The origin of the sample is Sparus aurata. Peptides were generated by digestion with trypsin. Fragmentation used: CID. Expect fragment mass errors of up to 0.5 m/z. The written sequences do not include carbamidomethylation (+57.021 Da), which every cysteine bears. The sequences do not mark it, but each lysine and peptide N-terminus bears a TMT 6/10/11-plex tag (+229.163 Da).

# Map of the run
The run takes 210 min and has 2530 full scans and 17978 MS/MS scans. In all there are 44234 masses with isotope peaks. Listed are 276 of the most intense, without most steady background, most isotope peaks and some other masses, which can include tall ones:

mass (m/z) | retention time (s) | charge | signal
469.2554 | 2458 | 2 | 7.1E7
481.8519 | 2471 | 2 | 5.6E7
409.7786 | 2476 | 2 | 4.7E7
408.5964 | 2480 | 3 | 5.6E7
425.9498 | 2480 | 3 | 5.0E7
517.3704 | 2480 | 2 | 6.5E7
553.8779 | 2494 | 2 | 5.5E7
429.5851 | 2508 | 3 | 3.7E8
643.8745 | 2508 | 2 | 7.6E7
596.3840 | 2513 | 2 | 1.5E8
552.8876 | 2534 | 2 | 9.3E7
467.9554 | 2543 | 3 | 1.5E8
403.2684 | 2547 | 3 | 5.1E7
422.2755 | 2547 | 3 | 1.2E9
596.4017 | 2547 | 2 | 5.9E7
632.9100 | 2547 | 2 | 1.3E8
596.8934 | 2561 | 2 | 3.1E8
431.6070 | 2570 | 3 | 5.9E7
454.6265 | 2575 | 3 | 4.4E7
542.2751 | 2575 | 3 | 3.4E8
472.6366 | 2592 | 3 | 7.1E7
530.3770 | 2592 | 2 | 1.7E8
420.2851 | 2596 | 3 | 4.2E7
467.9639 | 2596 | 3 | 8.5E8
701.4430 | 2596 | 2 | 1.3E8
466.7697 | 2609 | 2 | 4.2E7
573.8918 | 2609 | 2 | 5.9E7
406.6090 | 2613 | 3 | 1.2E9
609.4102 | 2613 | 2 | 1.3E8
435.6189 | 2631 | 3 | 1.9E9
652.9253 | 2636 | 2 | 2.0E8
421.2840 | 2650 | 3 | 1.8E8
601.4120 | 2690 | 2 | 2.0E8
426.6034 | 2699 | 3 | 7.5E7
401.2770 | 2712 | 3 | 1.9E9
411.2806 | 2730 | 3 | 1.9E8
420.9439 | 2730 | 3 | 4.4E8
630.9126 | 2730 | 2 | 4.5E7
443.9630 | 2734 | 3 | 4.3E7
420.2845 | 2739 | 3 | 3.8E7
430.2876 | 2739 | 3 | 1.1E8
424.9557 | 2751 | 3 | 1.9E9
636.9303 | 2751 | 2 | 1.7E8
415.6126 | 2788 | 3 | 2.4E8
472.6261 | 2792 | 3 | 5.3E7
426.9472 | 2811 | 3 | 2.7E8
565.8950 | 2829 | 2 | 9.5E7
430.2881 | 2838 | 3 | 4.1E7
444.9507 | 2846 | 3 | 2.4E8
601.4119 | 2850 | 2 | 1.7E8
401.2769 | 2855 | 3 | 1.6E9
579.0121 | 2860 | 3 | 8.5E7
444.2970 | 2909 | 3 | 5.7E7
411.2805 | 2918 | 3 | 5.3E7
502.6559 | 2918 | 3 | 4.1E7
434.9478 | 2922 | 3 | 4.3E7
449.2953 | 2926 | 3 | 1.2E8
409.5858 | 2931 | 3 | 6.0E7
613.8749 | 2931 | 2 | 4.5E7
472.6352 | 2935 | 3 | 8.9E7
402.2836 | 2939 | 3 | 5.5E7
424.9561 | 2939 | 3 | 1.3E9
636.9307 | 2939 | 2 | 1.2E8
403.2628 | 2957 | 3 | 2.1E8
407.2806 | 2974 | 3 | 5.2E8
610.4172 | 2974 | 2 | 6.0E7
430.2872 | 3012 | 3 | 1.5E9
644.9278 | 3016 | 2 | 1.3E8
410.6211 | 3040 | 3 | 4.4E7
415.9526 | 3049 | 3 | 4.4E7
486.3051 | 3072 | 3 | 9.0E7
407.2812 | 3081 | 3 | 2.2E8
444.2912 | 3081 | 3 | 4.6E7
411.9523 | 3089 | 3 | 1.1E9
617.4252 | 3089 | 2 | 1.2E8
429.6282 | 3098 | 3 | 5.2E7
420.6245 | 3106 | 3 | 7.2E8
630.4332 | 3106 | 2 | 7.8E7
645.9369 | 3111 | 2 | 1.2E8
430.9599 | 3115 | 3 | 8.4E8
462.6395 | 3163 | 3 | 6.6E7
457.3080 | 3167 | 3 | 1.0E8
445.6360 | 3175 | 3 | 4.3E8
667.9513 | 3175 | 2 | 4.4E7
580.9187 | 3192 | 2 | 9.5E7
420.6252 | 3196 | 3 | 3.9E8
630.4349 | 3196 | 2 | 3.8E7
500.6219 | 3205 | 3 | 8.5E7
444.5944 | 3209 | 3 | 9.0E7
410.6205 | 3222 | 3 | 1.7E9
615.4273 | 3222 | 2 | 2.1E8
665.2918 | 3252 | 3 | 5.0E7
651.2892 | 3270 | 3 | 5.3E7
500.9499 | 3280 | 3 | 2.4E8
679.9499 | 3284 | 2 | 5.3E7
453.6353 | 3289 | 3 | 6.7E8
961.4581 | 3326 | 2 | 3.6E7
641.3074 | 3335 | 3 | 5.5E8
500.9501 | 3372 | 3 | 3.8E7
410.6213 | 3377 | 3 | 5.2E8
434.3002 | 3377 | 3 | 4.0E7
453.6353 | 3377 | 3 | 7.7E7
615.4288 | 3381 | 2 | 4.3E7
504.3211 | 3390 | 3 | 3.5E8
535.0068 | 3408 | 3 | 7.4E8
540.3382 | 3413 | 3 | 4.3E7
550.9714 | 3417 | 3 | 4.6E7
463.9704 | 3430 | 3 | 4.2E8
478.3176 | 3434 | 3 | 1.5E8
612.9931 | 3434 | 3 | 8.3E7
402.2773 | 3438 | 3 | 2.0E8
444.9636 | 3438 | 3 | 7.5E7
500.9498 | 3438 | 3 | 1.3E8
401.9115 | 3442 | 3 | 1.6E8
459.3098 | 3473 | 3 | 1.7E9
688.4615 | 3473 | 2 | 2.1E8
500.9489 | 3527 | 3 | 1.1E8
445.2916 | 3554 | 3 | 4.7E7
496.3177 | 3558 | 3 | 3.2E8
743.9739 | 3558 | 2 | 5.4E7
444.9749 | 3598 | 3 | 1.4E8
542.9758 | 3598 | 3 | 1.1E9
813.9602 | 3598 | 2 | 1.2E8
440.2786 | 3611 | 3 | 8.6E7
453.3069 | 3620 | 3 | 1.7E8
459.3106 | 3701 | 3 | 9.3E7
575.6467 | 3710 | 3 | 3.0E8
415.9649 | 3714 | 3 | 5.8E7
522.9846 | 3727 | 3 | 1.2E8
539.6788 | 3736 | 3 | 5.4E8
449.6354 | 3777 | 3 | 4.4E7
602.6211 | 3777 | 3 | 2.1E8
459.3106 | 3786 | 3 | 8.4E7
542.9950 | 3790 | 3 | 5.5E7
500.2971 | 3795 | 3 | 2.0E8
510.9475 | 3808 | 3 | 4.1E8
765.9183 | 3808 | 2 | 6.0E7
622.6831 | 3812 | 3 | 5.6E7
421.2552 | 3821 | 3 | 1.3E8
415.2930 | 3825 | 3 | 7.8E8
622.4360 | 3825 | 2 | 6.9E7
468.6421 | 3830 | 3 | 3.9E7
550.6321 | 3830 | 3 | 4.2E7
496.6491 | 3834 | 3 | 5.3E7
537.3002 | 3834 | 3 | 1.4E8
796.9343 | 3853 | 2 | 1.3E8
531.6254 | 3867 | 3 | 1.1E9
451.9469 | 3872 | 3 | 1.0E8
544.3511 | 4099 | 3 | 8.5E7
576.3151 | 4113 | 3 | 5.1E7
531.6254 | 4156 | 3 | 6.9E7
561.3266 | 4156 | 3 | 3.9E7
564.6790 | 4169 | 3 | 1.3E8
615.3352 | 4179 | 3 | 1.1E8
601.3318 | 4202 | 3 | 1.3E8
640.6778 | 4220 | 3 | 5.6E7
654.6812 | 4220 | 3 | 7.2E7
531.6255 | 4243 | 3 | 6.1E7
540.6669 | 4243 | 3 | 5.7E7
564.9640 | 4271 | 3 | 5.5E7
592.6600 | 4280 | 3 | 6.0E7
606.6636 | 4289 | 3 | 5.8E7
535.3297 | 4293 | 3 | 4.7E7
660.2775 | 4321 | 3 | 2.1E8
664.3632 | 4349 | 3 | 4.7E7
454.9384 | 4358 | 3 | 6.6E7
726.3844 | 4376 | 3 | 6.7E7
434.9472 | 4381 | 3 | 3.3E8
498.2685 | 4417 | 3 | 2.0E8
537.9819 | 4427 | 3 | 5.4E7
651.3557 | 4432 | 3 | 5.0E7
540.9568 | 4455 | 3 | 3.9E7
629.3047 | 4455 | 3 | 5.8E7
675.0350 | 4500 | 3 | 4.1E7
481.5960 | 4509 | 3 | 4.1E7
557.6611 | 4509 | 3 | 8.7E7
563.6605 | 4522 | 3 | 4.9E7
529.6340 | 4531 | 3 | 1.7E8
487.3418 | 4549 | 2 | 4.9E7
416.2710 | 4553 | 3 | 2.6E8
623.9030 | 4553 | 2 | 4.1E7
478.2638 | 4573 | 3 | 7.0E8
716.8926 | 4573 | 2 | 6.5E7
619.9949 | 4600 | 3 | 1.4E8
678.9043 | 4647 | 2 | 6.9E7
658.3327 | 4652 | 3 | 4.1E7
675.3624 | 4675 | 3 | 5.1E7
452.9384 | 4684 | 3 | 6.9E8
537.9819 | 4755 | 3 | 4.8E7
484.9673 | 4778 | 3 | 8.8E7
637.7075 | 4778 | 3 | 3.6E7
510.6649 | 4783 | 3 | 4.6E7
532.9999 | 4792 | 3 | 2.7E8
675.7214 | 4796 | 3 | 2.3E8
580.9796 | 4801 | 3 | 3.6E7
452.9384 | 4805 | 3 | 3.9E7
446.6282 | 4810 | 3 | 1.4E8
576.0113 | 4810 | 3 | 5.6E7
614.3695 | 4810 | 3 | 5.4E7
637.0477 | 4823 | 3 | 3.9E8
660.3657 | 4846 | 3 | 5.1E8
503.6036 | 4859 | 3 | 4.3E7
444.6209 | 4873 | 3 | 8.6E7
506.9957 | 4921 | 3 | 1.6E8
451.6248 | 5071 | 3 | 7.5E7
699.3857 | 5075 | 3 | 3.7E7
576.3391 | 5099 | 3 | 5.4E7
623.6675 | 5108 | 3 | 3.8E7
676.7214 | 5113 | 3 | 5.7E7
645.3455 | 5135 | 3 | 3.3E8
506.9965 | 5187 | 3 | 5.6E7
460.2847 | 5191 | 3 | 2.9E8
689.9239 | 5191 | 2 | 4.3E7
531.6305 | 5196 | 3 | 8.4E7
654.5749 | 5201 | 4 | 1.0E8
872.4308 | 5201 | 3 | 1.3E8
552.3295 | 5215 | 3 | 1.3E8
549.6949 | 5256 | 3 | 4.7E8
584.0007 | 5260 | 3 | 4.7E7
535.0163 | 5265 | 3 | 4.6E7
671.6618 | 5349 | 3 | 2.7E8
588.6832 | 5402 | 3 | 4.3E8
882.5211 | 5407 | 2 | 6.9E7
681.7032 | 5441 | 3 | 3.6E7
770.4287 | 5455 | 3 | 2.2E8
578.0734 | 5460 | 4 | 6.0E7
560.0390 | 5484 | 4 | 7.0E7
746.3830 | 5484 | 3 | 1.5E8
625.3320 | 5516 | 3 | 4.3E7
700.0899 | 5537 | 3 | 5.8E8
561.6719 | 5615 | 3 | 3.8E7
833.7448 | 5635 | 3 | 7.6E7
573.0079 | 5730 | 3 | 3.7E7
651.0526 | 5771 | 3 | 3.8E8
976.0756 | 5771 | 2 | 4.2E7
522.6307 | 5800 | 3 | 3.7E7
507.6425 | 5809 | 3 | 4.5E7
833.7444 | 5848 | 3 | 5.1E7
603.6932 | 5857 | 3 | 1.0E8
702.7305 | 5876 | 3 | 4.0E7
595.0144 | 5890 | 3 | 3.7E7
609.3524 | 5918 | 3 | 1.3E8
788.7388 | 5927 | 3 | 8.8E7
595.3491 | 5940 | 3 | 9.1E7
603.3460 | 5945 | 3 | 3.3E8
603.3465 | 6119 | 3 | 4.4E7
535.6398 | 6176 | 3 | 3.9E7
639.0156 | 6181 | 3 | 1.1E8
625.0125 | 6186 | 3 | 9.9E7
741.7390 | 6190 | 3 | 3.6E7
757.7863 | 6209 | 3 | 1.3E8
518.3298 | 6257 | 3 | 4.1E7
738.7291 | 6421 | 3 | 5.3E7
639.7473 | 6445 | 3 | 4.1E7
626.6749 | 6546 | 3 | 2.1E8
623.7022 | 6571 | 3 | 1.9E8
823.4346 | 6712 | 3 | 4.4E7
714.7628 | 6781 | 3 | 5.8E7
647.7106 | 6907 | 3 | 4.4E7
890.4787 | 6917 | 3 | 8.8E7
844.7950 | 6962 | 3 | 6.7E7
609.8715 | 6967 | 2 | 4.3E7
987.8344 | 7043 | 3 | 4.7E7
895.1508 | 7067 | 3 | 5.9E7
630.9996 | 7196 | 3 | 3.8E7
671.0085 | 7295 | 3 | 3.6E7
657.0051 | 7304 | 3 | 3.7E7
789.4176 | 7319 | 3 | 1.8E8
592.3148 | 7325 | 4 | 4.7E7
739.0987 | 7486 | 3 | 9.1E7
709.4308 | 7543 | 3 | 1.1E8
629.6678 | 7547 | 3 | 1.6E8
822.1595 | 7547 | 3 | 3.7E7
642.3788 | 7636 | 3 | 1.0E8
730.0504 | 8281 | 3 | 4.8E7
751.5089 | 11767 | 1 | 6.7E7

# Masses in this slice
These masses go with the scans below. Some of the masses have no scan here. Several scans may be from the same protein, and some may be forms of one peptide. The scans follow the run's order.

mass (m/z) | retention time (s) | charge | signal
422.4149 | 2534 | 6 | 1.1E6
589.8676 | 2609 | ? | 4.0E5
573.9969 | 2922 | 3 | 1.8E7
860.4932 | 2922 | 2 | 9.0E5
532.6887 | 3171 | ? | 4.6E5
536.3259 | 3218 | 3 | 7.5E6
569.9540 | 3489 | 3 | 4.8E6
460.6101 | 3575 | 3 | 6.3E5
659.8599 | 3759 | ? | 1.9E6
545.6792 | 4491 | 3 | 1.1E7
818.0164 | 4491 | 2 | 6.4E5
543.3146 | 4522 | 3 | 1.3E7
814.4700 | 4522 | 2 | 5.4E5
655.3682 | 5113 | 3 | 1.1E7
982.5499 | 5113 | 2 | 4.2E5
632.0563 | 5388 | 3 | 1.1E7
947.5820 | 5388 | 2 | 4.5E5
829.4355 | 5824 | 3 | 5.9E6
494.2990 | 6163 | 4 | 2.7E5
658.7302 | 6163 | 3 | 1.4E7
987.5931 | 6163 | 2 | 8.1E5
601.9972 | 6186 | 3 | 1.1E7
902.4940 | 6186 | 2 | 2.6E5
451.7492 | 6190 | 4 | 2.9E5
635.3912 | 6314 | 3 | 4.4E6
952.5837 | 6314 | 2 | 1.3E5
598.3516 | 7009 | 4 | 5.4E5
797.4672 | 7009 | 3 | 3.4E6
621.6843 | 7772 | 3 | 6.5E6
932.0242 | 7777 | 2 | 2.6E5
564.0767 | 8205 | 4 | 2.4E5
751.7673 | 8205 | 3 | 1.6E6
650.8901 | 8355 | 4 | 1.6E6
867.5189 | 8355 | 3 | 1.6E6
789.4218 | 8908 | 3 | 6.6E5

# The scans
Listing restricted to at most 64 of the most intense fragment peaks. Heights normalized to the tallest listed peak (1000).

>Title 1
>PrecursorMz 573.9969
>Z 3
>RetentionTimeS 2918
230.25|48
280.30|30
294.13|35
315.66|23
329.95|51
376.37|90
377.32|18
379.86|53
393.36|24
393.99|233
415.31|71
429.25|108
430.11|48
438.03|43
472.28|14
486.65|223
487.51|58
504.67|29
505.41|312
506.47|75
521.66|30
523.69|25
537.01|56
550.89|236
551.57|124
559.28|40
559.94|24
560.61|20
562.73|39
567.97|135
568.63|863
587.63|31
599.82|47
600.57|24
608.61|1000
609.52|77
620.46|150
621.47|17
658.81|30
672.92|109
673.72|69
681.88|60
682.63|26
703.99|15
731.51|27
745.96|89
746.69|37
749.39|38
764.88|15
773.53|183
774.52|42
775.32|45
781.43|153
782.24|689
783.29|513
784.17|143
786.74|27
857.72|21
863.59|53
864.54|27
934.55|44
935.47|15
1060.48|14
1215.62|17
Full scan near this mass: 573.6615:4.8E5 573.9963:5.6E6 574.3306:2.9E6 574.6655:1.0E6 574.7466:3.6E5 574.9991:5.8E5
Proposed sequence: KAQANEDEK
Est. probability: 99%
Source protein: Cofilin 1 (CFL1, A0A671TTS1)
Assigned peaks: b7++ at 608.61, y2 at 505.41, b6++ at 550.89, b3++ at 393.99, b5++ at 486.65, y3 at 620.46, b8++ at 672.92, b4++ at 429.25, y1 at 376.37, y2 isotope at 506.47, y5 at 863.59, b2++ at 329.95, y6 at 934.55, y4 at 749.39, b1 at 587.63, b3 at 786.74, y5 isotope at 864.54, b4 at 857.72, y1 isotope at 377.32, y3 isotope at 621.47, y6 isotope at 935.47

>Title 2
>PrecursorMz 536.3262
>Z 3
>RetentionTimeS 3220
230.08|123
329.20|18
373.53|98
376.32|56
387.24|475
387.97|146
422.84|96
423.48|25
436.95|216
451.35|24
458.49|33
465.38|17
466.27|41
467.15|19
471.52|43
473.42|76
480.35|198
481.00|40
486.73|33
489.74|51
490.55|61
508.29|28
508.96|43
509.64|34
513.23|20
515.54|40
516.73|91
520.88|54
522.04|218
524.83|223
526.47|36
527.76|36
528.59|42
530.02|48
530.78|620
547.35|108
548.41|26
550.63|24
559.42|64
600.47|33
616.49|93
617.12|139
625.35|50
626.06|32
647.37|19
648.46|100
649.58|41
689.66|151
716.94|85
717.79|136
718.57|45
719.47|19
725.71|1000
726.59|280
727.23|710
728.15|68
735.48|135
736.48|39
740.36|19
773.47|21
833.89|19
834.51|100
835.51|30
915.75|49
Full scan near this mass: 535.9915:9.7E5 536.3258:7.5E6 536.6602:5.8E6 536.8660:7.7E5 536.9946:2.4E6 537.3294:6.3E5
Proposed sequence: KGEVSTGNK
Est. probability: 99%
Source protein: Outer dynein arm docking complex subunit 1 (odad1, A0A671W6X0)
Assigned peaks: b3++ at 387.24, b6-H2O++ at 522.04, b4++ at 436.95, b5++ at 480.35, y5 at 735.48, y3 at 547.35, y6 at 834.51, y4 at 648.46, b8++ or a2 at 616.49, y2 at 490.55, y1 at 376.32, y4 isotope at 649.58, y5 isotope at 736.48, y6 isotope at 835.51, y3 isotope at 548.41, b3 at 773.47

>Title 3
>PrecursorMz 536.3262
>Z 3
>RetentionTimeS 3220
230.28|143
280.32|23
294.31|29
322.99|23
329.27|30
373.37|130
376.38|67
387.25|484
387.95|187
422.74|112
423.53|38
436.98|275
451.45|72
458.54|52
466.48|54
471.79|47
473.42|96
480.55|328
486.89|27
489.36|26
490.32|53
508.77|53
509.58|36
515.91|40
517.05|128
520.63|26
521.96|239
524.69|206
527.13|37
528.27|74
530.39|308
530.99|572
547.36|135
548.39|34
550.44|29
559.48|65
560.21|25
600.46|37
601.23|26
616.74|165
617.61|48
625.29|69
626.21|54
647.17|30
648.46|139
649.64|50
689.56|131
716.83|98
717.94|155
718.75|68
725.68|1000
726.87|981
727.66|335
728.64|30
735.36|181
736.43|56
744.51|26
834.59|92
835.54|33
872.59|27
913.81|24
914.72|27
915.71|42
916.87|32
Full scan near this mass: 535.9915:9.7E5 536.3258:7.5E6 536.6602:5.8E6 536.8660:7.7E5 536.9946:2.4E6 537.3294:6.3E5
The same precursor as scan 2 and at about the same time. The peaks in common include scan 2's b4++, b5++, y1, y2, y3, y4, y5 and y6.
Proposed sequence: KGEVSTGNK
Est. probability: 99%
Source protein: Outer dynein arm docking complex subunit 1 (odad1, A0A671W6X0)
Assigned peaks: b6++ at 530.99, b3++ at 387.25, b5++ at 480.55, b4++ at 436.98, b6-H2O++ at 521.96, y5 at 735.36, b8++ at 616.74, y4 at 648.46, y3 at 547.36, y2-NH3 or y7-H2O++ at 473.42, y6 at 834.59, y1 at 376.38, y5 isotope at 736.43, y2 at 490.32, y4 isotope at 649.64, y3 isotope at 548.39, y6 isotope at 835.54, b4 at 872.59

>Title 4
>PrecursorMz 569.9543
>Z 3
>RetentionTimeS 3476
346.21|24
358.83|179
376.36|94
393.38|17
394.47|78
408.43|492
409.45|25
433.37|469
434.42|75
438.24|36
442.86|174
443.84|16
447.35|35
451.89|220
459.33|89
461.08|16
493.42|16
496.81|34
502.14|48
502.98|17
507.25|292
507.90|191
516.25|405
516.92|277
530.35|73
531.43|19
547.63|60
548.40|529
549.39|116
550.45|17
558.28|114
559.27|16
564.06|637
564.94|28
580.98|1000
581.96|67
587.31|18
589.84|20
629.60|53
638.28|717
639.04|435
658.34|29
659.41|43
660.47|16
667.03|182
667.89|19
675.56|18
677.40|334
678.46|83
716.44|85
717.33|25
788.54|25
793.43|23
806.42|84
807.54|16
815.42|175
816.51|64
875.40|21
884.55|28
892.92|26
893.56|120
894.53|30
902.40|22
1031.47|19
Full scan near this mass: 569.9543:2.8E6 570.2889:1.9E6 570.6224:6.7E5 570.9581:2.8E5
Proposed sequence: YHGEVSEEDGK
Est. probability: 99%
Source protein: Glyceraldehyde-3-phosphate dehydrogenase (GAPDHS, A0A671WFH9)
Assigned peaks: b8++ at 580.98, b9++ at 638.28, prec-H2O+++ at 564.06, y3 at 548.40, b5++ at 408.43, y2 at 433.37, b7++ at 516.25, y4 at 677.40, b7-H2O++ at 507.25, b6++ at 451.89, b10++ at 667.03, b4++ at 358.83, b5 at 815.42, b6-H2O++ at 442.86, y6 at 893.56, y3 isotope at 549.39, y1 at 376.36, b4 at 716.44, y5 at 806.42, y4 isotope at 678.46, y2 isotope at 434.42, b5 isotope at 816.51, y4-H2O at 659.41, y6-H2O++ at 438.24, y6++ at 447.35, y7++ at 496.81, y6 isotope at 894.53, b6-H2O at 884.55, b4 isotope at 717.33, b6 at 902.40, y9++ at 589.84, y5 isotope at 807.54, y4-H2O isotope at 660.47

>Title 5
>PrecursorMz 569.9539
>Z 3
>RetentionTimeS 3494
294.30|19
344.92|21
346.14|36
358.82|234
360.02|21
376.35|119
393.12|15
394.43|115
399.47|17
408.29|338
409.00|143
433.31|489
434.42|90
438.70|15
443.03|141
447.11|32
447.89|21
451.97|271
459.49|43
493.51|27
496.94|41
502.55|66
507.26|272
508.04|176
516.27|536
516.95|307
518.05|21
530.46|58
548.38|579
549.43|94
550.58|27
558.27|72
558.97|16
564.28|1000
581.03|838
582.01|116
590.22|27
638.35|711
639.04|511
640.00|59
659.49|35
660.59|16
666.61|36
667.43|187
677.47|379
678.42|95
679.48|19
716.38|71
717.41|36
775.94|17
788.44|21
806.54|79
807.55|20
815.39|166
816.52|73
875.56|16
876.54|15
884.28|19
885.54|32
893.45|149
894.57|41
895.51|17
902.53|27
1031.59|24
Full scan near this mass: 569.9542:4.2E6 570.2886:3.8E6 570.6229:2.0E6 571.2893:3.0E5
The same precursor as scan 4 and at about the same time. The peaks in common include that scan's b9++, y1, y2, y3, y4, y5, y6 and y7++.
Proposed sequence: YHGEVSEEDGK
Est. probability: 99%
Source protein: Glyceraldehyde-3-phosphate dehydrogenase (GAPDHS, A0A671WFH9)
Assigned peaks: prec-H2O+++ at 564.28, b8++ at 581.03, b9++ at 638.35, y3 at 548.38, b7++ at 516.27, y2 at 433.31, y4 at 677.47, b5++ at 408.29, b7-H2O++ at 507.26, b6++ at 451.97, b4++ at 358.82, b5 at 815.39, y6 at 893.45, b6-H2O++ at 443.03, y1 at 376.35, y4 isotope at 678.42, y3 isotope at 549.43, y2 isotope at 434.42, y5 at 806.54, b5 isotope at 816.52, b4 at 716.38, y7++ at 496.94, y6 isotope at 894.57, b4 isotope at 717.41, b6 at 902.53, b7 at 1031.59, y5-H2O at 788.44, y5 isotope at 807.55

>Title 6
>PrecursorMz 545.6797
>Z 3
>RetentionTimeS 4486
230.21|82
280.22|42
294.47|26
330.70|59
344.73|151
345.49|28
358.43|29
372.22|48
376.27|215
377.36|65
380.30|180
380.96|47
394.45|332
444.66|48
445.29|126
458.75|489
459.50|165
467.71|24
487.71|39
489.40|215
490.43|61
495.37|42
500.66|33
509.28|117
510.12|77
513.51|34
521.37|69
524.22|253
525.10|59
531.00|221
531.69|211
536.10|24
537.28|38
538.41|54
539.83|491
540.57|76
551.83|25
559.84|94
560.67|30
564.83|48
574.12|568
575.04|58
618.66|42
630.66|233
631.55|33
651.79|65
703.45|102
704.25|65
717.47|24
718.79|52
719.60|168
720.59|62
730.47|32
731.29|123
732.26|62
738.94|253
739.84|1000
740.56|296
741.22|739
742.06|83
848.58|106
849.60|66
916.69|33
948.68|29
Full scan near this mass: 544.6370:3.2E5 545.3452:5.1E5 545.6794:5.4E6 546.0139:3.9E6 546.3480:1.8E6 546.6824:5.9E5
Proposed sequence: KTVETELK
Est. probability: 99%
Source protein: 14-3-3 protein epsilon (LOC115593449, A0A671W001)
Assigned peaks: b6++ at 574.12, prec-H2O+++ at 539.83, b4++ at 458.75, b3++ at 394.45, b7++ at 630.66, y2 at 489.40, y1 at 376.27, y4 at 719.60, b2++ at 344.73, b5++ at 509.28, y5 at 848.58, y5 isotope at 849.60, y1 isotope at 377.36, y4 isotope at 720.59, y2 isotope at 490.43, b4 at 916.69

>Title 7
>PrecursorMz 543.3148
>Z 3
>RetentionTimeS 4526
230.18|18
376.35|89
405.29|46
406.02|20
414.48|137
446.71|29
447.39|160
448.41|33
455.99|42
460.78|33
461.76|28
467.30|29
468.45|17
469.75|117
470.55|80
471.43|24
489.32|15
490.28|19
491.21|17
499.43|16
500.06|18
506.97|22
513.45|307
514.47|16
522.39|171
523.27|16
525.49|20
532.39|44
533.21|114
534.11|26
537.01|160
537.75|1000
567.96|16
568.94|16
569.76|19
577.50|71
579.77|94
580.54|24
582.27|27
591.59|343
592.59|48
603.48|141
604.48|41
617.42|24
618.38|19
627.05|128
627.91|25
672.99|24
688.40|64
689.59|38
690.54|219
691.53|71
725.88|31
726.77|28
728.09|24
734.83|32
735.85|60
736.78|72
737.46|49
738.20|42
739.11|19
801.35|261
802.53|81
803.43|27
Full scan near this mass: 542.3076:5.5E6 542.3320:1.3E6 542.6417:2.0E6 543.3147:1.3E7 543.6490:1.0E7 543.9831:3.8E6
Proposed sequence: GLCGAIHSGVAK
Est. probability: 99%
Source protein: ATP synthase subunit gamma (ATP5F1C, A0A671XV82)
Assigned peaks: prec-H2O+++ at 537.75, b10++ at 591.59, b8++ at 513.45, y5 at 690.54, y2 at 447.39, y4 at 603.48, y6++ at 414.48, b11++ at 627.05, b7++ at 469.75, y1 at 376.35, y5 isotope at 691.53, b5 at 688.40, a3 at 532.39, y4 isotope at 604.48, b5 isotope at 689.59, y2 isotope at 448.41, b4 at 617.42

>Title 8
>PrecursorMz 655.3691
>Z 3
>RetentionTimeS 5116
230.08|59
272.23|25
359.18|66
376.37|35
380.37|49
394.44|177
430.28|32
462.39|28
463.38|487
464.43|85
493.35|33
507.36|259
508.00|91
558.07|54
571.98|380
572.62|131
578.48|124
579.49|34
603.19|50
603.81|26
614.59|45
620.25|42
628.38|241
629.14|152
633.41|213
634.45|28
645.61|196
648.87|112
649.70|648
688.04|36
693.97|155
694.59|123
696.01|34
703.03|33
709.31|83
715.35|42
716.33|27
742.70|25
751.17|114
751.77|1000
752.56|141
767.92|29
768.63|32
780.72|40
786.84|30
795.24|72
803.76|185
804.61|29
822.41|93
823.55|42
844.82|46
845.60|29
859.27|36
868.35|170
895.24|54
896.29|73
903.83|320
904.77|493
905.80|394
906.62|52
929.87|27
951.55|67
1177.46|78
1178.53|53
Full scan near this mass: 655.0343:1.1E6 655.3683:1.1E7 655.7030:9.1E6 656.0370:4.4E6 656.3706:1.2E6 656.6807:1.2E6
Proposed sequence: EAKPEELMDSK
Est. probability: 99%
Source protein: VAMP (vesicle-associated membrane protein)-associated protein B and C (VAPB, A0A671TZL0)
Assigned peaks: b9++ at 751.77, prec-H2O+++ at 649.70, y2 at 463.38, b6++ at 571.98, b5++ at 507.36, b7++ at 628.38, y10++ at 803.76, b3++ at 394.44, b8++ at 693.97, y3 at 578.48, y5 at 822.41, y2 isotope at 464.43, y4 at 709.31, y6 at 951.55, b1 at 359.18, y5 isotope at 823.55, y1 at 376.37, y3 isotope at 579.49, b2 at 430.28, y9++ at 767.92

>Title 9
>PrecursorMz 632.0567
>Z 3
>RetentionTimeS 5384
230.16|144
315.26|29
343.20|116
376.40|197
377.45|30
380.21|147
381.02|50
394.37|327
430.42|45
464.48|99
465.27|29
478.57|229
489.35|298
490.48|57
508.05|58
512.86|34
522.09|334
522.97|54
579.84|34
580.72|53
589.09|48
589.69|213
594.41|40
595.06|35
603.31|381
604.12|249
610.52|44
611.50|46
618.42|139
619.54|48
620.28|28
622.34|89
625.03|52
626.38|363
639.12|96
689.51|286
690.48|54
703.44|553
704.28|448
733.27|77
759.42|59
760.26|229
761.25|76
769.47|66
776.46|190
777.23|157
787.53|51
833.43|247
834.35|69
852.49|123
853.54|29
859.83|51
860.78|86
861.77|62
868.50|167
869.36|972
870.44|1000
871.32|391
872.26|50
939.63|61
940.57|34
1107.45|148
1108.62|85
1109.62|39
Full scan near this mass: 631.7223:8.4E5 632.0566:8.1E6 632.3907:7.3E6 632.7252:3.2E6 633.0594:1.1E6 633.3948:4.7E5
Proposed sequence: LSKPASYAEIK
Est. probability: 99%
Source protein: Glyceraldehyde-3-phosphate dehydrogenase (GAPDHS, A0A671WFH9)
Assigned peaks: b9++ at 703.44, b7++ at 603.31, prec-H2O+++ at 626.38, b6++ at 522.09, b3++ at 394.37, y2 at 489.35, y4 at 689.51, b10++ at 760.26, b5++ at 478.57, y1 at 376.40, y10++ at 776.46, y3 at 618.42, y5 at 852.49, b1 at 343.20, b8++ at 639.12, b3-H2O at 769.47, y6 at 939.63, y2 isotope at 490.48, y4 isotope at 690.48, b3 at 787.53, y3 isotope at 619.54, b2 at 430.42, b7-H2O++ at 594.41, y6 isotope at 940.57, b6-H2O++ at 512.86, y1 isotope at 377.45, y5 isotope at 853.54, a1 at 315.26

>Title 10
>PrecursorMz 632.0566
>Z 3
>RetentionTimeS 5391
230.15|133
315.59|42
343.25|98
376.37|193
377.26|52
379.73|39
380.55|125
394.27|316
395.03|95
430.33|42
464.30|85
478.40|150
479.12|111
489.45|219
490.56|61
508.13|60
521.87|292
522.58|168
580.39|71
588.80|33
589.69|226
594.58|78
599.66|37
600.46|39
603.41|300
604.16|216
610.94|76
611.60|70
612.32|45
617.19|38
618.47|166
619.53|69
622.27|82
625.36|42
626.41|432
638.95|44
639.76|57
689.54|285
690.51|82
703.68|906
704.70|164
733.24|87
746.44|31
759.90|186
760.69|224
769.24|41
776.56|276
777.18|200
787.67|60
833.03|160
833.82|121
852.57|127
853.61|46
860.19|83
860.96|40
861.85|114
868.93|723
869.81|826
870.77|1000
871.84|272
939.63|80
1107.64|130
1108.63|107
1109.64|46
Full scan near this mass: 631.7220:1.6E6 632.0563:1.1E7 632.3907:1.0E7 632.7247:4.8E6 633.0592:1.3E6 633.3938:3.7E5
Same precursor as scan 9 and at about the same time. Recurring here: that scan's b10++, y1, y2, y3, y4, y5, y6 and y10++.
Proposed sequence: LSKPASYAEIK
Est. probability: 99%
Source protein: Glyceraldehyde-3-phosphate dehydrogenase (GAPDHS, A0A671WFH9)
Assigned peaks: b9++ at 703.68, prec-H2O+++ at 626.41, b3++ at 394.27, b7++ at 603.41, b6++ at 521.87, y4 at 689.54, y10++ at 776.56, y2 at 489.45, y1 at 376.37, b10++ at 759.90, y3 at 618.47, b5++ at 478.40, y8 at 1107.64, y5 at 852.57, y8 isotope at 1108.63, b1 at 343.25, y9++ at 733.24, y4 isotope at 690.51, y6 at 939.63, b7-H2O++ at 594.58, y3 isotope at 619.53, y2 isotope at 490.56, b3 at 787.67, y1 isotope at 377.26, y5 isotope at 853.61, b8++ at 638.95, b2 at 430.33, y3-H2O at 600.46

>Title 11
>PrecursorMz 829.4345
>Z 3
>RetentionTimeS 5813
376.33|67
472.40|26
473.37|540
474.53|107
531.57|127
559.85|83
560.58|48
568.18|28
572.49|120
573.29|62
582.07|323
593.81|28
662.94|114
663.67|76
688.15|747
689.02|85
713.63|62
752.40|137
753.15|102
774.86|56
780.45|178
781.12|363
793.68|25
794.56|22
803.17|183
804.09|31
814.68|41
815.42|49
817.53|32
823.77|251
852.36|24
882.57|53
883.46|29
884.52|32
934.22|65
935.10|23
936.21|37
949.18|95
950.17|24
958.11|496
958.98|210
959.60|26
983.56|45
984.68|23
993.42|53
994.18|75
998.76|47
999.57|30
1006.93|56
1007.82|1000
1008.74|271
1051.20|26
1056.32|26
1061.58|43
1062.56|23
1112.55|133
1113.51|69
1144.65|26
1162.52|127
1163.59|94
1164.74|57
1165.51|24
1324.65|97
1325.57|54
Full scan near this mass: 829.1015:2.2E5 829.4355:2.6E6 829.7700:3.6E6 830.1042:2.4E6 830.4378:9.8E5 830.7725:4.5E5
Proposed sequence: no reliable match

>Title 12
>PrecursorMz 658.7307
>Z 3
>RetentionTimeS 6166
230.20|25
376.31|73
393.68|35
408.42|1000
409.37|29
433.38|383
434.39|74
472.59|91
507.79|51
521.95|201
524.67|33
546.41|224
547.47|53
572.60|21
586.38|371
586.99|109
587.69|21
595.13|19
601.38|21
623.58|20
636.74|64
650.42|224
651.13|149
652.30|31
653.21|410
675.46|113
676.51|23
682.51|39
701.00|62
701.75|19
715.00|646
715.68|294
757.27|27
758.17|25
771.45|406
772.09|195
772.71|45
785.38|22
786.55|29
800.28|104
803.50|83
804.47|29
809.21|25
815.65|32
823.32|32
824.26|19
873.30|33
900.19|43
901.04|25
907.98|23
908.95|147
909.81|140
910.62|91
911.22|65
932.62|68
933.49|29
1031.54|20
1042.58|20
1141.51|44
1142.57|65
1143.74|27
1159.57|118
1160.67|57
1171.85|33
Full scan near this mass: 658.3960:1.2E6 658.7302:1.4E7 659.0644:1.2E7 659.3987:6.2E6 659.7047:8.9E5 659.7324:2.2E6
Proposed sequence: KLDQVEQELGK
Est. probability: 99%
Source protein: ATP synthase peripheral stalk subunit OSCP, mitochondrial (ATP5PO, A0A671U9N7)
Assigned peaks: b3++ at 408.42, b8++ at 715.00, b9++ at 771.45, y2 at 433.38, b6++ at 586.38, y3 at 546.41, b7++ at 650.42, b5++ at 521.95, y8 at 1159.57, y4 at 675.46, b10++ at 800.28, b4++ at 472.59, y5 at 803.50, y2 isotope at 434.39, y1 at 376.31, y6 at 932.62, y8 isotope at 1160.67, y3 isotope at 547.47, b2-H2O at 682.51, b6 at 1171.85, b3 at 815.65, y6 isotope at 933.49, y5 isotope at 804.47, y4 isotope at 676.51, y7 at 1031.54

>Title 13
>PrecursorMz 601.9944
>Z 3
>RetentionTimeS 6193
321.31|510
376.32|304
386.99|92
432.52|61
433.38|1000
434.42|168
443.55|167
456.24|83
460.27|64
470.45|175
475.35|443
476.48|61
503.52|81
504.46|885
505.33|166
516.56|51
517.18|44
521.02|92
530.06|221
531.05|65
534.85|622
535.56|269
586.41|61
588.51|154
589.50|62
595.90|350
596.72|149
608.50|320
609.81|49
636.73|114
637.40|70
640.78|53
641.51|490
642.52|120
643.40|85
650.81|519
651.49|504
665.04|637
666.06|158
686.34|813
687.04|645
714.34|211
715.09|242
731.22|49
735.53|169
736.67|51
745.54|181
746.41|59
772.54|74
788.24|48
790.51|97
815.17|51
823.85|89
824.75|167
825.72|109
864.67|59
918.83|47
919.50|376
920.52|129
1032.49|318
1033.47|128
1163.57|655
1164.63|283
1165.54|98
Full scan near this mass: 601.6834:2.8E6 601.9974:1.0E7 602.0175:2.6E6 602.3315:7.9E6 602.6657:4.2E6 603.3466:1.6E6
Proposed sequence: INEGFELMHAGK
Est. probability: 99%
Source protein: Alcohol dehydrogenase class-3 (P79896)
Assigned peaks: y2 at 433.38, y3 at 504.46, b10++ at 686.34, b8 at 1163.57, b9++ at 650.81, y4++ at 321.31, y4 at 641.51, b6 at 919.50, b7 at 1032.49, y1 at 376.32, b8 isotope at 1164.63, b11++ at 715.09, y2 isotope at 434.42, y6++ at 443.55, y3 isotope at 505.33, b6 isotope at 920.52, b7 isotope at 1033.47, y4 isotope at 642.52, b5 at 790.51, y5++ at 386.99, b6++ at 460.27, b3 at 586.41, y9++ at 609.81

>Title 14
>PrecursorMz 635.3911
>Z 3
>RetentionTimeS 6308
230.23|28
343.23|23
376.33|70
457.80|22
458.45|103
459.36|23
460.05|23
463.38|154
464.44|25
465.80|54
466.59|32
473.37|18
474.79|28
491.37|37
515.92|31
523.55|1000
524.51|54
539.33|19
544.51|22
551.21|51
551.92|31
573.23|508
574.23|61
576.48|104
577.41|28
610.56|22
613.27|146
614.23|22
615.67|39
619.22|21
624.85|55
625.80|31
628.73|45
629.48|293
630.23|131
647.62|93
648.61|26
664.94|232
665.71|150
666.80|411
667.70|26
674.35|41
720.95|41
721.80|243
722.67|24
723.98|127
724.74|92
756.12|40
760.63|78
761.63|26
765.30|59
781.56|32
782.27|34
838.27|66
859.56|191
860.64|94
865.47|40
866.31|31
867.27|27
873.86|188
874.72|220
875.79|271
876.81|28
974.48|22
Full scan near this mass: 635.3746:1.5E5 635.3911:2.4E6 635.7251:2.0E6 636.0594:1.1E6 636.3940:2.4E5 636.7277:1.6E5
Proposed sequence: LDDKDVLALSK
Est. probability: 99%
Source protein: Leucine rich repeat containing 34 (lrrc34, A0A671X984)
Assigned peaks: b5++ at 523.55, b6++ or b3 at 573.23, y8++ at 666.80, b9++ at 721.80, b8++ at 664.94, y6 at 859.56, y2 at 463.38, y9++ at 723.98, y3 at 576.48, b2 at 458.45, y6 isotope at 860.64, y4 at 647.62, y5 at 760.63, y1 at 376.33, y10++ at 781.56, y3 isotope at 577.41, y5 isotope at 761.63, y4 isotope at 648.61, y2 isotope at 464.44, b1 at 343.23, b2 isotope at 459.36

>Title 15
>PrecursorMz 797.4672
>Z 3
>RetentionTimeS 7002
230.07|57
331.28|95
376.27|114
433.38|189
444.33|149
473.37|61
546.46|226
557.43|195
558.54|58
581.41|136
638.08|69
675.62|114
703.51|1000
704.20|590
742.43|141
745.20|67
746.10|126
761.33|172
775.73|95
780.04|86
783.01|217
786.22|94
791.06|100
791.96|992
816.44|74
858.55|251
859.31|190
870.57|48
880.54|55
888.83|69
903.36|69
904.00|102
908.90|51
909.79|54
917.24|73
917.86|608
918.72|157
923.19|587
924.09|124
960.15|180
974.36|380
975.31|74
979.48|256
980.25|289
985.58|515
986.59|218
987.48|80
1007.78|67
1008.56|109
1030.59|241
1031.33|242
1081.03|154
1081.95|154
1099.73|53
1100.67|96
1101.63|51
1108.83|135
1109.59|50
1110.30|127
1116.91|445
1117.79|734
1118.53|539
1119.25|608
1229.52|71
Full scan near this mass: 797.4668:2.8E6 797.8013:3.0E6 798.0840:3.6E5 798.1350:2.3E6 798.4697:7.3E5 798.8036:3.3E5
Proposed sequence: TLLGQQDMLKEELGK
Est. probability: 99%
Source protein: Outer dynein arm docking complex subunit 1 (odad1, A0A671W6X0)
Assigned peaks: y8++ at 703.51, y12++ at 917.86, b12++ at 923.19, b7 at 985.58, y13++ at 974.36, b13++ at 979.48, b11++ at 858.55, y14++ at 1030.59, y3 at 546.46, b7 isotope at 986.59, b3 at 557.43, y2 at 433.38, y9++ at 761.33, b2 at 444.33, b5 at 742.43, y6++ at 581.41, y4 at 675.62, y1 at 376.27, b14++ at 1008.56, b1 at 331.28, y7++ at 638.08, b3 isotope at 558.54, b8-NH3 at 1099.73, b6 at 870.57

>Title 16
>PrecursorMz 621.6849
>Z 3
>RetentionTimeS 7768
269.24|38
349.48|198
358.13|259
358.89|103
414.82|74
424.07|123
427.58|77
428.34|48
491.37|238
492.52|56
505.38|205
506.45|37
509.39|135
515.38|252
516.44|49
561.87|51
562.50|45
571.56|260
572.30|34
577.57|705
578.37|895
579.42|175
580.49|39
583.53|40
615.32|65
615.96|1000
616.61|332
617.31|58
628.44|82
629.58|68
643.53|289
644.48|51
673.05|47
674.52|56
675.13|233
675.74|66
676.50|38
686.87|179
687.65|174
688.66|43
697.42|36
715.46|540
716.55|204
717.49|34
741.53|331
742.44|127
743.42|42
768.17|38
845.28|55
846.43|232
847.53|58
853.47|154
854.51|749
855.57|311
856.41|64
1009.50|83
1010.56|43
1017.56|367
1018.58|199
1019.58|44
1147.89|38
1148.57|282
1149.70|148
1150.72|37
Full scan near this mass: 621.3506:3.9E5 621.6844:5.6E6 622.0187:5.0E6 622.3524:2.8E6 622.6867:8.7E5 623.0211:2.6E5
Proposed sequence: VADLLLYMHSKD
Est. probability: 99%
Source protein: Glyceraldehyde-3-phosphate dehydrogenase (GAPDHS, A0A671WFH9)
Assigned peaks: prec-H2O+++ at 615.96, y3 at 578.37, b6 at 854.51, b11+++ at 577.57, y4 at 715.46, b7 at 1017.56, b5 at 741.53, b6 isotope at 855.57, b9++ at 643.53, b8 at 1148.57, b3 at 515.38, y2 at 491.37, y9++ at 675.13, y5 at 846.43, y6++ at 505.38, y4 isotope at 716.55, b7 isotope at 1018.58, b10++ at 686.87, y3 isotope at 579.42, b8 isotope at 1149.70, b7++ at 509.39, b5 isotope at 742.44, y6 at 1009.50, b4 at 628.44, y5 isotope at 847.53, y2 isotope at 492.52, y7++ at 561.87, b3 isotope at 516.44, y6 isotope at 1010.56, y11++ at 768.17, y4-H2O at 697.42

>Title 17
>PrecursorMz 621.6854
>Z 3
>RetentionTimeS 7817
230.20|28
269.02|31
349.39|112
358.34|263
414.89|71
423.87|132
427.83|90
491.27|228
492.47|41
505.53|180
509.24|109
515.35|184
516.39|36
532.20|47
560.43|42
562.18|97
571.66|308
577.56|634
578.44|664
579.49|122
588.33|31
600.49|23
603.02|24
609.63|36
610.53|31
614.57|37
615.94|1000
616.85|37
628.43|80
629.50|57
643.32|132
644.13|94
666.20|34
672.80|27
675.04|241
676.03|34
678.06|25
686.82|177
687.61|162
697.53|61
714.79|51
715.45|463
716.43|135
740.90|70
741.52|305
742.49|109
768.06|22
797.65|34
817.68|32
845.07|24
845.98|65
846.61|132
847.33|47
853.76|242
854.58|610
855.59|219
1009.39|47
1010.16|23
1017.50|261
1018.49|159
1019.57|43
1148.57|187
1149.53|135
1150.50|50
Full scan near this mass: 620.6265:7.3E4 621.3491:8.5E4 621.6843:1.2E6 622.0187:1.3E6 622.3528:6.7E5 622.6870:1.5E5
Same precursor as scan 16. Shared peaks include that scan's y3, y4, y5, y6, y6++, y7++, y9++ and y11++.
Proposed sequence: VADLLLYMHSKD
Est. probability: 99%
Source protein: Glyceraldehyde-3-phosphate dehydrogenase (GAPDHS, A0A671WFH9)
Assigned peaks: prec-H2O+++ at 615.94, y3 at 578.44, b11+++ at 577.56, b6 at 854.58, y4 at 715.45, b5 at 741.52, y4++ at 358.34, b7 at 1017.50, y9++ at 675.04, y2 at 491.27, b6 isotope at 855.59, b8 at 1148.57, b3 at 515.35, y6++ at 505.53, b10++ at 686.82, b7 isotope at 1018.49, b8 isotope at 1149.53, y4 isotope at 716.43, y5 at 846.61, y5++ at 423.87, b9++ at 643.32, y3 isotope at 579.49, b7++ at 509.24, b5 isotope at 742.49, y7++ at 562.18, b6++ at 427.83, b4 at 628.43, y6 at 1009.39, y3-H2O at 560.43, b3 isotope at 516.39, y11++ at 768.06

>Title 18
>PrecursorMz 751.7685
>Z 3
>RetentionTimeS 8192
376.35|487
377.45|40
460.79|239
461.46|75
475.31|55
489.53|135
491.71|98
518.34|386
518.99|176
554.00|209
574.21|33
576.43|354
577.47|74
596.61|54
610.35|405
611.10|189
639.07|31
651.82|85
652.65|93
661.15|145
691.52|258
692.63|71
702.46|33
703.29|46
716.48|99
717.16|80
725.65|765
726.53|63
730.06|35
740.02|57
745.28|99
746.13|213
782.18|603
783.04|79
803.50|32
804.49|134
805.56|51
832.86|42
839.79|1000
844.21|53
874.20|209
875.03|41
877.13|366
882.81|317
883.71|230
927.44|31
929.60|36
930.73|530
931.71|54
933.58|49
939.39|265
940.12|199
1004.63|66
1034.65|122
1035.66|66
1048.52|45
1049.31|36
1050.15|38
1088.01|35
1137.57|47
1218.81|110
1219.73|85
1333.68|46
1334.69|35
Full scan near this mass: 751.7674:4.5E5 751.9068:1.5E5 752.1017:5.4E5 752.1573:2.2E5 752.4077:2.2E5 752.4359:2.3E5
Proposed sequence: KAFDDAITELDSIK
Est. probability: 99%
Source protein: a variant or close relative of 14-3-3 protein epsilon (LOC115593449, A0A671W001)
Assigned peaks: b11++ at 839.79, b9++ at 725.65, b10++ at 782.18, b13-H2O++ at 930.73, y1 at 376.35, b7++ or y9++ at 610.35, y3 at 576.43, b12++ at 882.81, b13++ at 939.39, y4 at 691.52, b4++ at 460.79, prec-H2O+++ at 746.13, b12-H2O++ at 874.20, b6++ at 554.00, b8++ at 661.15, y2 at 489.53, y5 at 804.49, y7 at 1034.65, y9 at 1218.81, y3 isotope at 577.47, y4 isotope at 692.63, b5 at 1035.66, y6 at 933.58, y10 at 1333.68, y1 isotope at 377.45, y10 isotope at 1334.69

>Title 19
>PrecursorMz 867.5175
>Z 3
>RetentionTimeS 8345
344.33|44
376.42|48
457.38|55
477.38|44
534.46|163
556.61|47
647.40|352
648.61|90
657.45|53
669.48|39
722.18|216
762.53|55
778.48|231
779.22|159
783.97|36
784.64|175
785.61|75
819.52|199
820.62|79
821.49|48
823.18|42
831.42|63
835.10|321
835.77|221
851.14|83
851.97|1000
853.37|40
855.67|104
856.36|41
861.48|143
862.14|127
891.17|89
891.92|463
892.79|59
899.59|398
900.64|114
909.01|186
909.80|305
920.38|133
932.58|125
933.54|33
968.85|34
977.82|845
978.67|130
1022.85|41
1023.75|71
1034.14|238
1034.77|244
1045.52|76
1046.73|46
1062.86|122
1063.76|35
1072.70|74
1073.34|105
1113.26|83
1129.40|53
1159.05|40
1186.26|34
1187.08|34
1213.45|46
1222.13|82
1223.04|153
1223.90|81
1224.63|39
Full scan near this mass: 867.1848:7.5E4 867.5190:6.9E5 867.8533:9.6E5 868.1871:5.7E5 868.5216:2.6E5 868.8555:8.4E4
Proposed sequence: NIVLDDGKEILLGDLGTK
Est. probability: 99%
Source protein: Cofilin 1 (CFL1, A0A671TTS1)
Assigned peaks: y12++ at 851.97, b14++ at 977.82, b12++ at 891.92, b6 at 899.59, y4 at 647.40, b11++ at 835.10, b15++ at 1034.14, b10++ at 778.48, b9++ at 722.18, y6 at 819.52, y13++ at 909.01, b5 at 784.64, y3 at 534.46, b13++ at 920.38, y7 at 932.58, b16++ at 1062.86, b6 isotope at 900.64, b17++ at 1113.26, y6 isotope at 820.62, b5 isotope at 785.61, y16++ at 1072.70, b2 at 457.38, y5 at 762.53, y17++ at 1129.40, b8++ at 657.45, y1 at 376.42, b1 at 344.33, y2 at 477.38, y11++ at 823.18, b4 at 669.48, y7 isotope at 933.54

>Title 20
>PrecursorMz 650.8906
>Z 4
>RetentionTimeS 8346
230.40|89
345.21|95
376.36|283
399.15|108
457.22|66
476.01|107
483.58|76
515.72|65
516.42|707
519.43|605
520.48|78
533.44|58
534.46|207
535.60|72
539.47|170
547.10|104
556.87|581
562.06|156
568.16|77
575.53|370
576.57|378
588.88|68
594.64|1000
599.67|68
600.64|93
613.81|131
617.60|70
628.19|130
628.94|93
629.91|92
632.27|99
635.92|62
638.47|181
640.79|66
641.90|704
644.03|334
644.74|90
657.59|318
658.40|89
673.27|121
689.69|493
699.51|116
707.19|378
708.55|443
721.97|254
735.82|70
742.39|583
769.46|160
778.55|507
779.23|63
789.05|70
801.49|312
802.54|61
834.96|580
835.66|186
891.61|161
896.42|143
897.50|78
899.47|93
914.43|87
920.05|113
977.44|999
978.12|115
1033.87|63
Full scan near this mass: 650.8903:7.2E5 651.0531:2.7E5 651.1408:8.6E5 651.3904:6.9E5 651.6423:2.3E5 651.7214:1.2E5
The same neutral mass as scan 19, in a different charge state and at about the same time. Recurring here: scan 19's b9++, b10++, b11++, b12++, b13++, b14++, y1 and y3.
Proposed sequence: NIVLDDGKEILLGDLGTK
Est. probability: 99%
Source protein: Cofilin 1 (CFL1, A0A671TTS1)
Assigned peaks: b14++ at 977.44, b11++ at 834.96, b10++ at 778.55, b8++ at 657.59, y1 at 376.36, b9++ at 721.97, y3 at 534.46, b12++ at 891.61, b10-H2O++ at 769.46, b13++ at 920.05, b6 at 899.47, y10++ or y14+++ at 644.74, y12+++ at 568.16, y3 isotope at 535.60, b2 at 457.22

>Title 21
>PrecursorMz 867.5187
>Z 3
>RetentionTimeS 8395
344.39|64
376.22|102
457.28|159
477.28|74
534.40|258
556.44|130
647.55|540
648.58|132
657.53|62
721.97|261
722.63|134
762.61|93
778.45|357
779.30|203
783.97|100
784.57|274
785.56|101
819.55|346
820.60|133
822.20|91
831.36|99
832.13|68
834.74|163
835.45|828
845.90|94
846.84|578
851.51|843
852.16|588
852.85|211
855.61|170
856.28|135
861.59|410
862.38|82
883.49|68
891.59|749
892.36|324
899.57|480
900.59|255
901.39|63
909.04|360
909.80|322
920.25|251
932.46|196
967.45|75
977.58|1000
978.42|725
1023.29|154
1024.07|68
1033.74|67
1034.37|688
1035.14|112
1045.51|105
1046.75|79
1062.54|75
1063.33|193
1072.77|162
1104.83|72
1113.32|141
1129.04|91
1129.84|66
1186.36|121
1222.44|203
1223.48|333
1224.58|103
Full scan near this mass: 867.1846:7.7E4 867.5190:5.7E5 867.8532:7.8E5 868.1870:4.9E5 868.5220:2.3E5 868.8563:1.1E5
The same neutral mass as scan 20, at another charge. The peaks in common include scan 20's b9++, b10++, b11++, b12++, b13++, b14++, y1 and y3.
Proposed sequence: NIVLDDGKEILLGDLGTK
Est. probability: 99%
Source protein: Cofilin 1 (CFL1, A0A671TTS1)
Assigned peaks: b14++ at 977.58, y12++ at 851.51, b11++ at 835.45, b12++ at 891.59, b15++ at 1034.37, y4 at 647.55, b6 at 899.57, prec-H2O+++ at 861.59, y13++ at 909.04, b10++ at 778.45, y6 at 819.55, b5 at 784.57, b9++ at 721.97, y3 at 534.40, b6 isotope at 900.59, b13++ at 920.25, y16++ at 1072.77, b2 at 457.28, y15++ at 1023.29, b17++ at 1113.32, y6 isotope at 820.60, y4 isotope at 648.58, b3 at 556.44, y1 at 376.22, b5 isotope at 785.56, y5 at 762.61, b16++ at 1062.54, y2 at 477.28, b1 at 344.39, b8++ at 657.53

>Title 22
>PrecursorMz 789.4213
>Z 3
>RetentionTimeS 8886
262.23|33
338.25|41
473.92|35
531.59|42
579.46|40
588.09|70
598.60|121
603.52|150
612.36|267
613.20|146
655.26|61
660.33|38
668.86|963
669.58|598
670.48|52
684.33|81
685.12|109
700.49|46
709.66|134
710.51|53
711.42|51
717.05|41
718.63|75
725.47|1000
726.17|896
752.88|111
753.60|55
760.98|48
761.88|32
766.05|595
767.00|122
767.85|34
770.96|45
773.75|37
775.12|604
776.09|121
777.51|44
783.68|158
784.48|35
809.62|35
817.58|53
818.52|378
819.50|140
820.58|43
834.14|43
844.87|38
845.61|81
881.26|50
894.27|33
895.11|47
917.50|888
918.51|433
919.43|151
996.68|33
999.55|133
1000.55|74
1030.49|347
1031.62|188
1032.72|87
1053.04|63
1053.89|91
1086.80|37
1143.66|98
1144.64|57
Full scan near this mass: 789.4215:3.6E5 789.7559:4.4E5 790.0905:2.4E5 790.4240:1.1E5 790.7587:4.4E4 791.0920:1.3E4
Proposed sequence: DILEALDSHLLPAAVMGESR
Est. probability: 99%
Source protein: a variant or close relative of 14-3-3 protein epsilon (LOC115593449, A0A671W001)
Assigned peaks: b11++ at 725.47, b10++ at 668.86, y9 at 917.50, y9 isotope at 918.51, y10 at 1030.49, b9++ at 612.36, y10 isotope at 1031.62, prec-H2O+++ at 783.68, b9-H2O++ at 603.52, b7 at 999.55, y11 at 1143.66, y13++ at 684.33, b7 isotope at 1000.55, b18++ at 1053.04, y11 isotope at 1144.64, b4 at 700.49, y16++ at 834.14, y5 at 579.46, b13++ at 809.62, y2 at 262.23

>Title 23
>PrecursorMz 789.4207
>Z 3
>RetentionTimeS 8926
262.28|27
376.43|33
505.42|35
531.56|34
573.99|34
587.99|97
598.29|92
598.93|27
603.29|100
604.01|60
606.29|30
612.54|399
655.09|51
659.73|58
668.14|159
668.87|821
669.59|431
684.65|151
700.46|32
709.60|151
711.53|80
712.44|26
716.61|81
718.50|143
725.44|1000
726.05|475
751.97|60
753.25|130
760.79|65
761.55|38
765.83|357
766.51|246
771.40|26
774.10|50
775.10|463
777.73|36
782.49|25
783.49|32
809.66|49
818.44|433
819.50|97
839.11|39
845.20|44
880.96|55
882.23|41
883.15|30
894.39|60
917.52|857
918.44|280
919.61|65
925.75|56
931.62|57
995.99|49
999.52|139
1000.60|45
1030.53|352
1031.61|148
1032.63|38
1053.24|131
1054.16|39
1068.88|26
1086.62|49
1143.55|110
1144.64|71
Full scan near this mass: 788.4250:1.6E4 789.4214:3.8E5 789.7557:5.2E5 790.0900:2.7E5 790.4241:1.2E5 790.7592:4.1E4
The same precursor as scan 22. Recurring here: scan 22's b11++, b13++, b18++, y2, y9, y10, y11 and y13++.
Proposed sequence: DILEALDSHLLPAAVMGESR
Est. probability: 99%
Source protein: a variant or close relative of 14-3-3 protein epsilon (LOC115593449, A0A671W001)
Assigned peaks: b11++ at 725.44, y9 at 917.52, b10++ at 668.87, b9++ at 612.54, y10 at 1030.53, y9 isotope at 918.44, y13++ at 684.65, y10 isotope at 1031.61, b7 at 999.52, b18++ at 1053.24, y11 at 1143.55, b11-H2O++ at 716.61, y11 isotope at 1144.64, b12++ at 774.10, b8 at 1086.62, b13++ at 809.66, b7 isotope at 1000.60, b14++ at 845.20, b4 at 700.46, y2 at 262.28, b5 at 771.40

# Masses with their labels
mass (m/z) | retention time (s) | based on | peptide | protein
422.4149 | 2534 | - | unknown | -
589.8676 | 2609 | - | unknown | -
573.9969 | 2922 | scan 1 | KAQANEDEK | CFL1
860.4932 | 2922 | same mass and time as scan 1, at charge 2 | KAQANEDEK | CFL1
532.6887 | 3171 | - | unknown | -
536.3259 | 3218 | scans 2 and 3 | KGEVSTGNK | odad1
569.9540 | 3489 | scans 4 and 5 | YHGEVSEEDGK | GAPDHS
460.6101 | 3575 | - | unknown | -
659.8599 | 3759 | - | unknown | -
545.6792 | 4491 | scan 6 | KTVETELK | 14-3-3 protein epsilon (A0A671W001)
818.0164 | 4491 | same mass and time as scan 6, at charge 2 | KTVETELK | 14-3-3 protein epsilon (A0A671W001)
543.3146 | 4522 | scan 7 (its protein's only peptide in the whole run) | GLCGAIHSGVAK | ATP5F1C (rests on one peptide)
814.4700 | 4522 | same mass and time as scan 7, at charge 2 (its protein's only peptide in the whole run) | GLCGAIHSGVAK | ATP5F1C (rests on one peptide)
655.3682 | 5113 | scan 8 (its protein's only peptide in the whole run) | EAKPEELMDSK | VAPB (rests on one peptide)
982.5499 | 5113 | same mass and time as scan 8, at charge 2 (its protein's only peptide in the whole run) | EAKPEELMDSK | VAPB (rests on one peptide)
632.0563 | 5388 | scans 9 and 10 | LSKPASYAEIK | GAPDHS
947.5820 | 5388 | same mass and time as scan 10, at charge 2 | LSKPASYAEIK | GAPDHS
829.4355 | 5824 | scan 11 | unknown | -
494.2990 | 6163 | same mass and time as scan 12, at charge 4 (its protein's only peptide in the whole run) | KLDQVEQELGK | ATP5PO (rests on one peptide)
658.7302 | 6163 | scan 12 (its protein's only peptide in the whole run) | KLDQVEQELGK | ATP5PO (rests on one peptide)
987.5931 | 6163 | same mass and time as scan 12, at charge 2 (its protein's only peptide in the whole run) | KLDQVEQELGK | ATP5PO (rests on one peptide)
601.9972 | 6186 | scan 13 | INEGFELMHAGK | Alcohol dehydrogenase class-3 (P79896)
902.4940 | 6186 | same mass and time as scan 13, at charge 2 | INEGFELMHAGK | Alcohol dehydrogenase class-3 (P79896)
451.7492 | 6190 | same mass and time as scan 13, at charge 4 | INEGFELMHAGK | Alcohol dehydrogenase class-3 (P79896)
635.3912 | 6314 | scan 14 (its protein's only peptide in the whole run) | LDDKDVLALSK | lrrc34 (rests on one peptide)
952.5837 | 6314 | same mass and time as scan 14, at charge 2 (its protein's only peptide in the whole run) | LDDKDVLALSK | lrrc34 (rests on one peptide)
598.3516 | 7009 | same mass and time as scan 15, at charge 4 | TLLGQQDMLKEELGK | odad1
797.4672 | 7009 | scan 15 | TLLGQQDMLKEELGK | odad1
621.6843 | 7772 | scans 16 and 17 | VADLLLYMHSKD | GAPDHS
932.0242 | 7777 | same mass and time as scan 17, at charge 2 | VADLLLYMHSKD | GAPDHS
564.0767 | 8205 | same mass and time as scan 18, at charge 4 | KAFDDAITELDSIK | a variant or close relative of 14-3-3 protein epsilon (A0A671W001)
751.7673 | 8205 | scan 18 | KAFDDAITELDSIK | a variant or close relative of 14-3-3 protein epsilon (A0A671W001)
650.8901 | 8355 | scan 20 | NIVLDDGKEILLGDLGTK | CFL1
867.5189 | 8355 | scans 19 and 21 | NIVLDDGKEILLGDLGTK | CFL1
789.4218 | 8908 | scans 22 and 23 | DILEALDSHLLPAAVMGESR | a variant or close relative of 14-3-3 protein epsilon (A0A671W001)

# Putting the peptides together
- Scans 1, 19, 20 and 21: 2 peptides of Cofilin 1 (CFL1, A0A671TTS1). These scans cover residues 76-84 and 101-118 of its 221 residues.
- Scans 2, 3 and 15: 2 peptides of Outer dynein arm docking complex subunit 1 (odad1, A0A671W6X0). These scans cover residues 93-107 and 131-139 of its 565 residues.
- Scans 4, 5, 9, 10, 16 and 17: 3 peptides of Glyceraldehyde-3-phosphate dehydrogenase (GAPDHS, A0A671WFH9). These scans cover residues 55-65, 249-259 and 324-335 of its 335 residues.
- Scans 6, 18, 22 and 23: 3 peptides of 14-3-3 protein epsilon (LOC115593449, A0A671W001) or of its close relatives.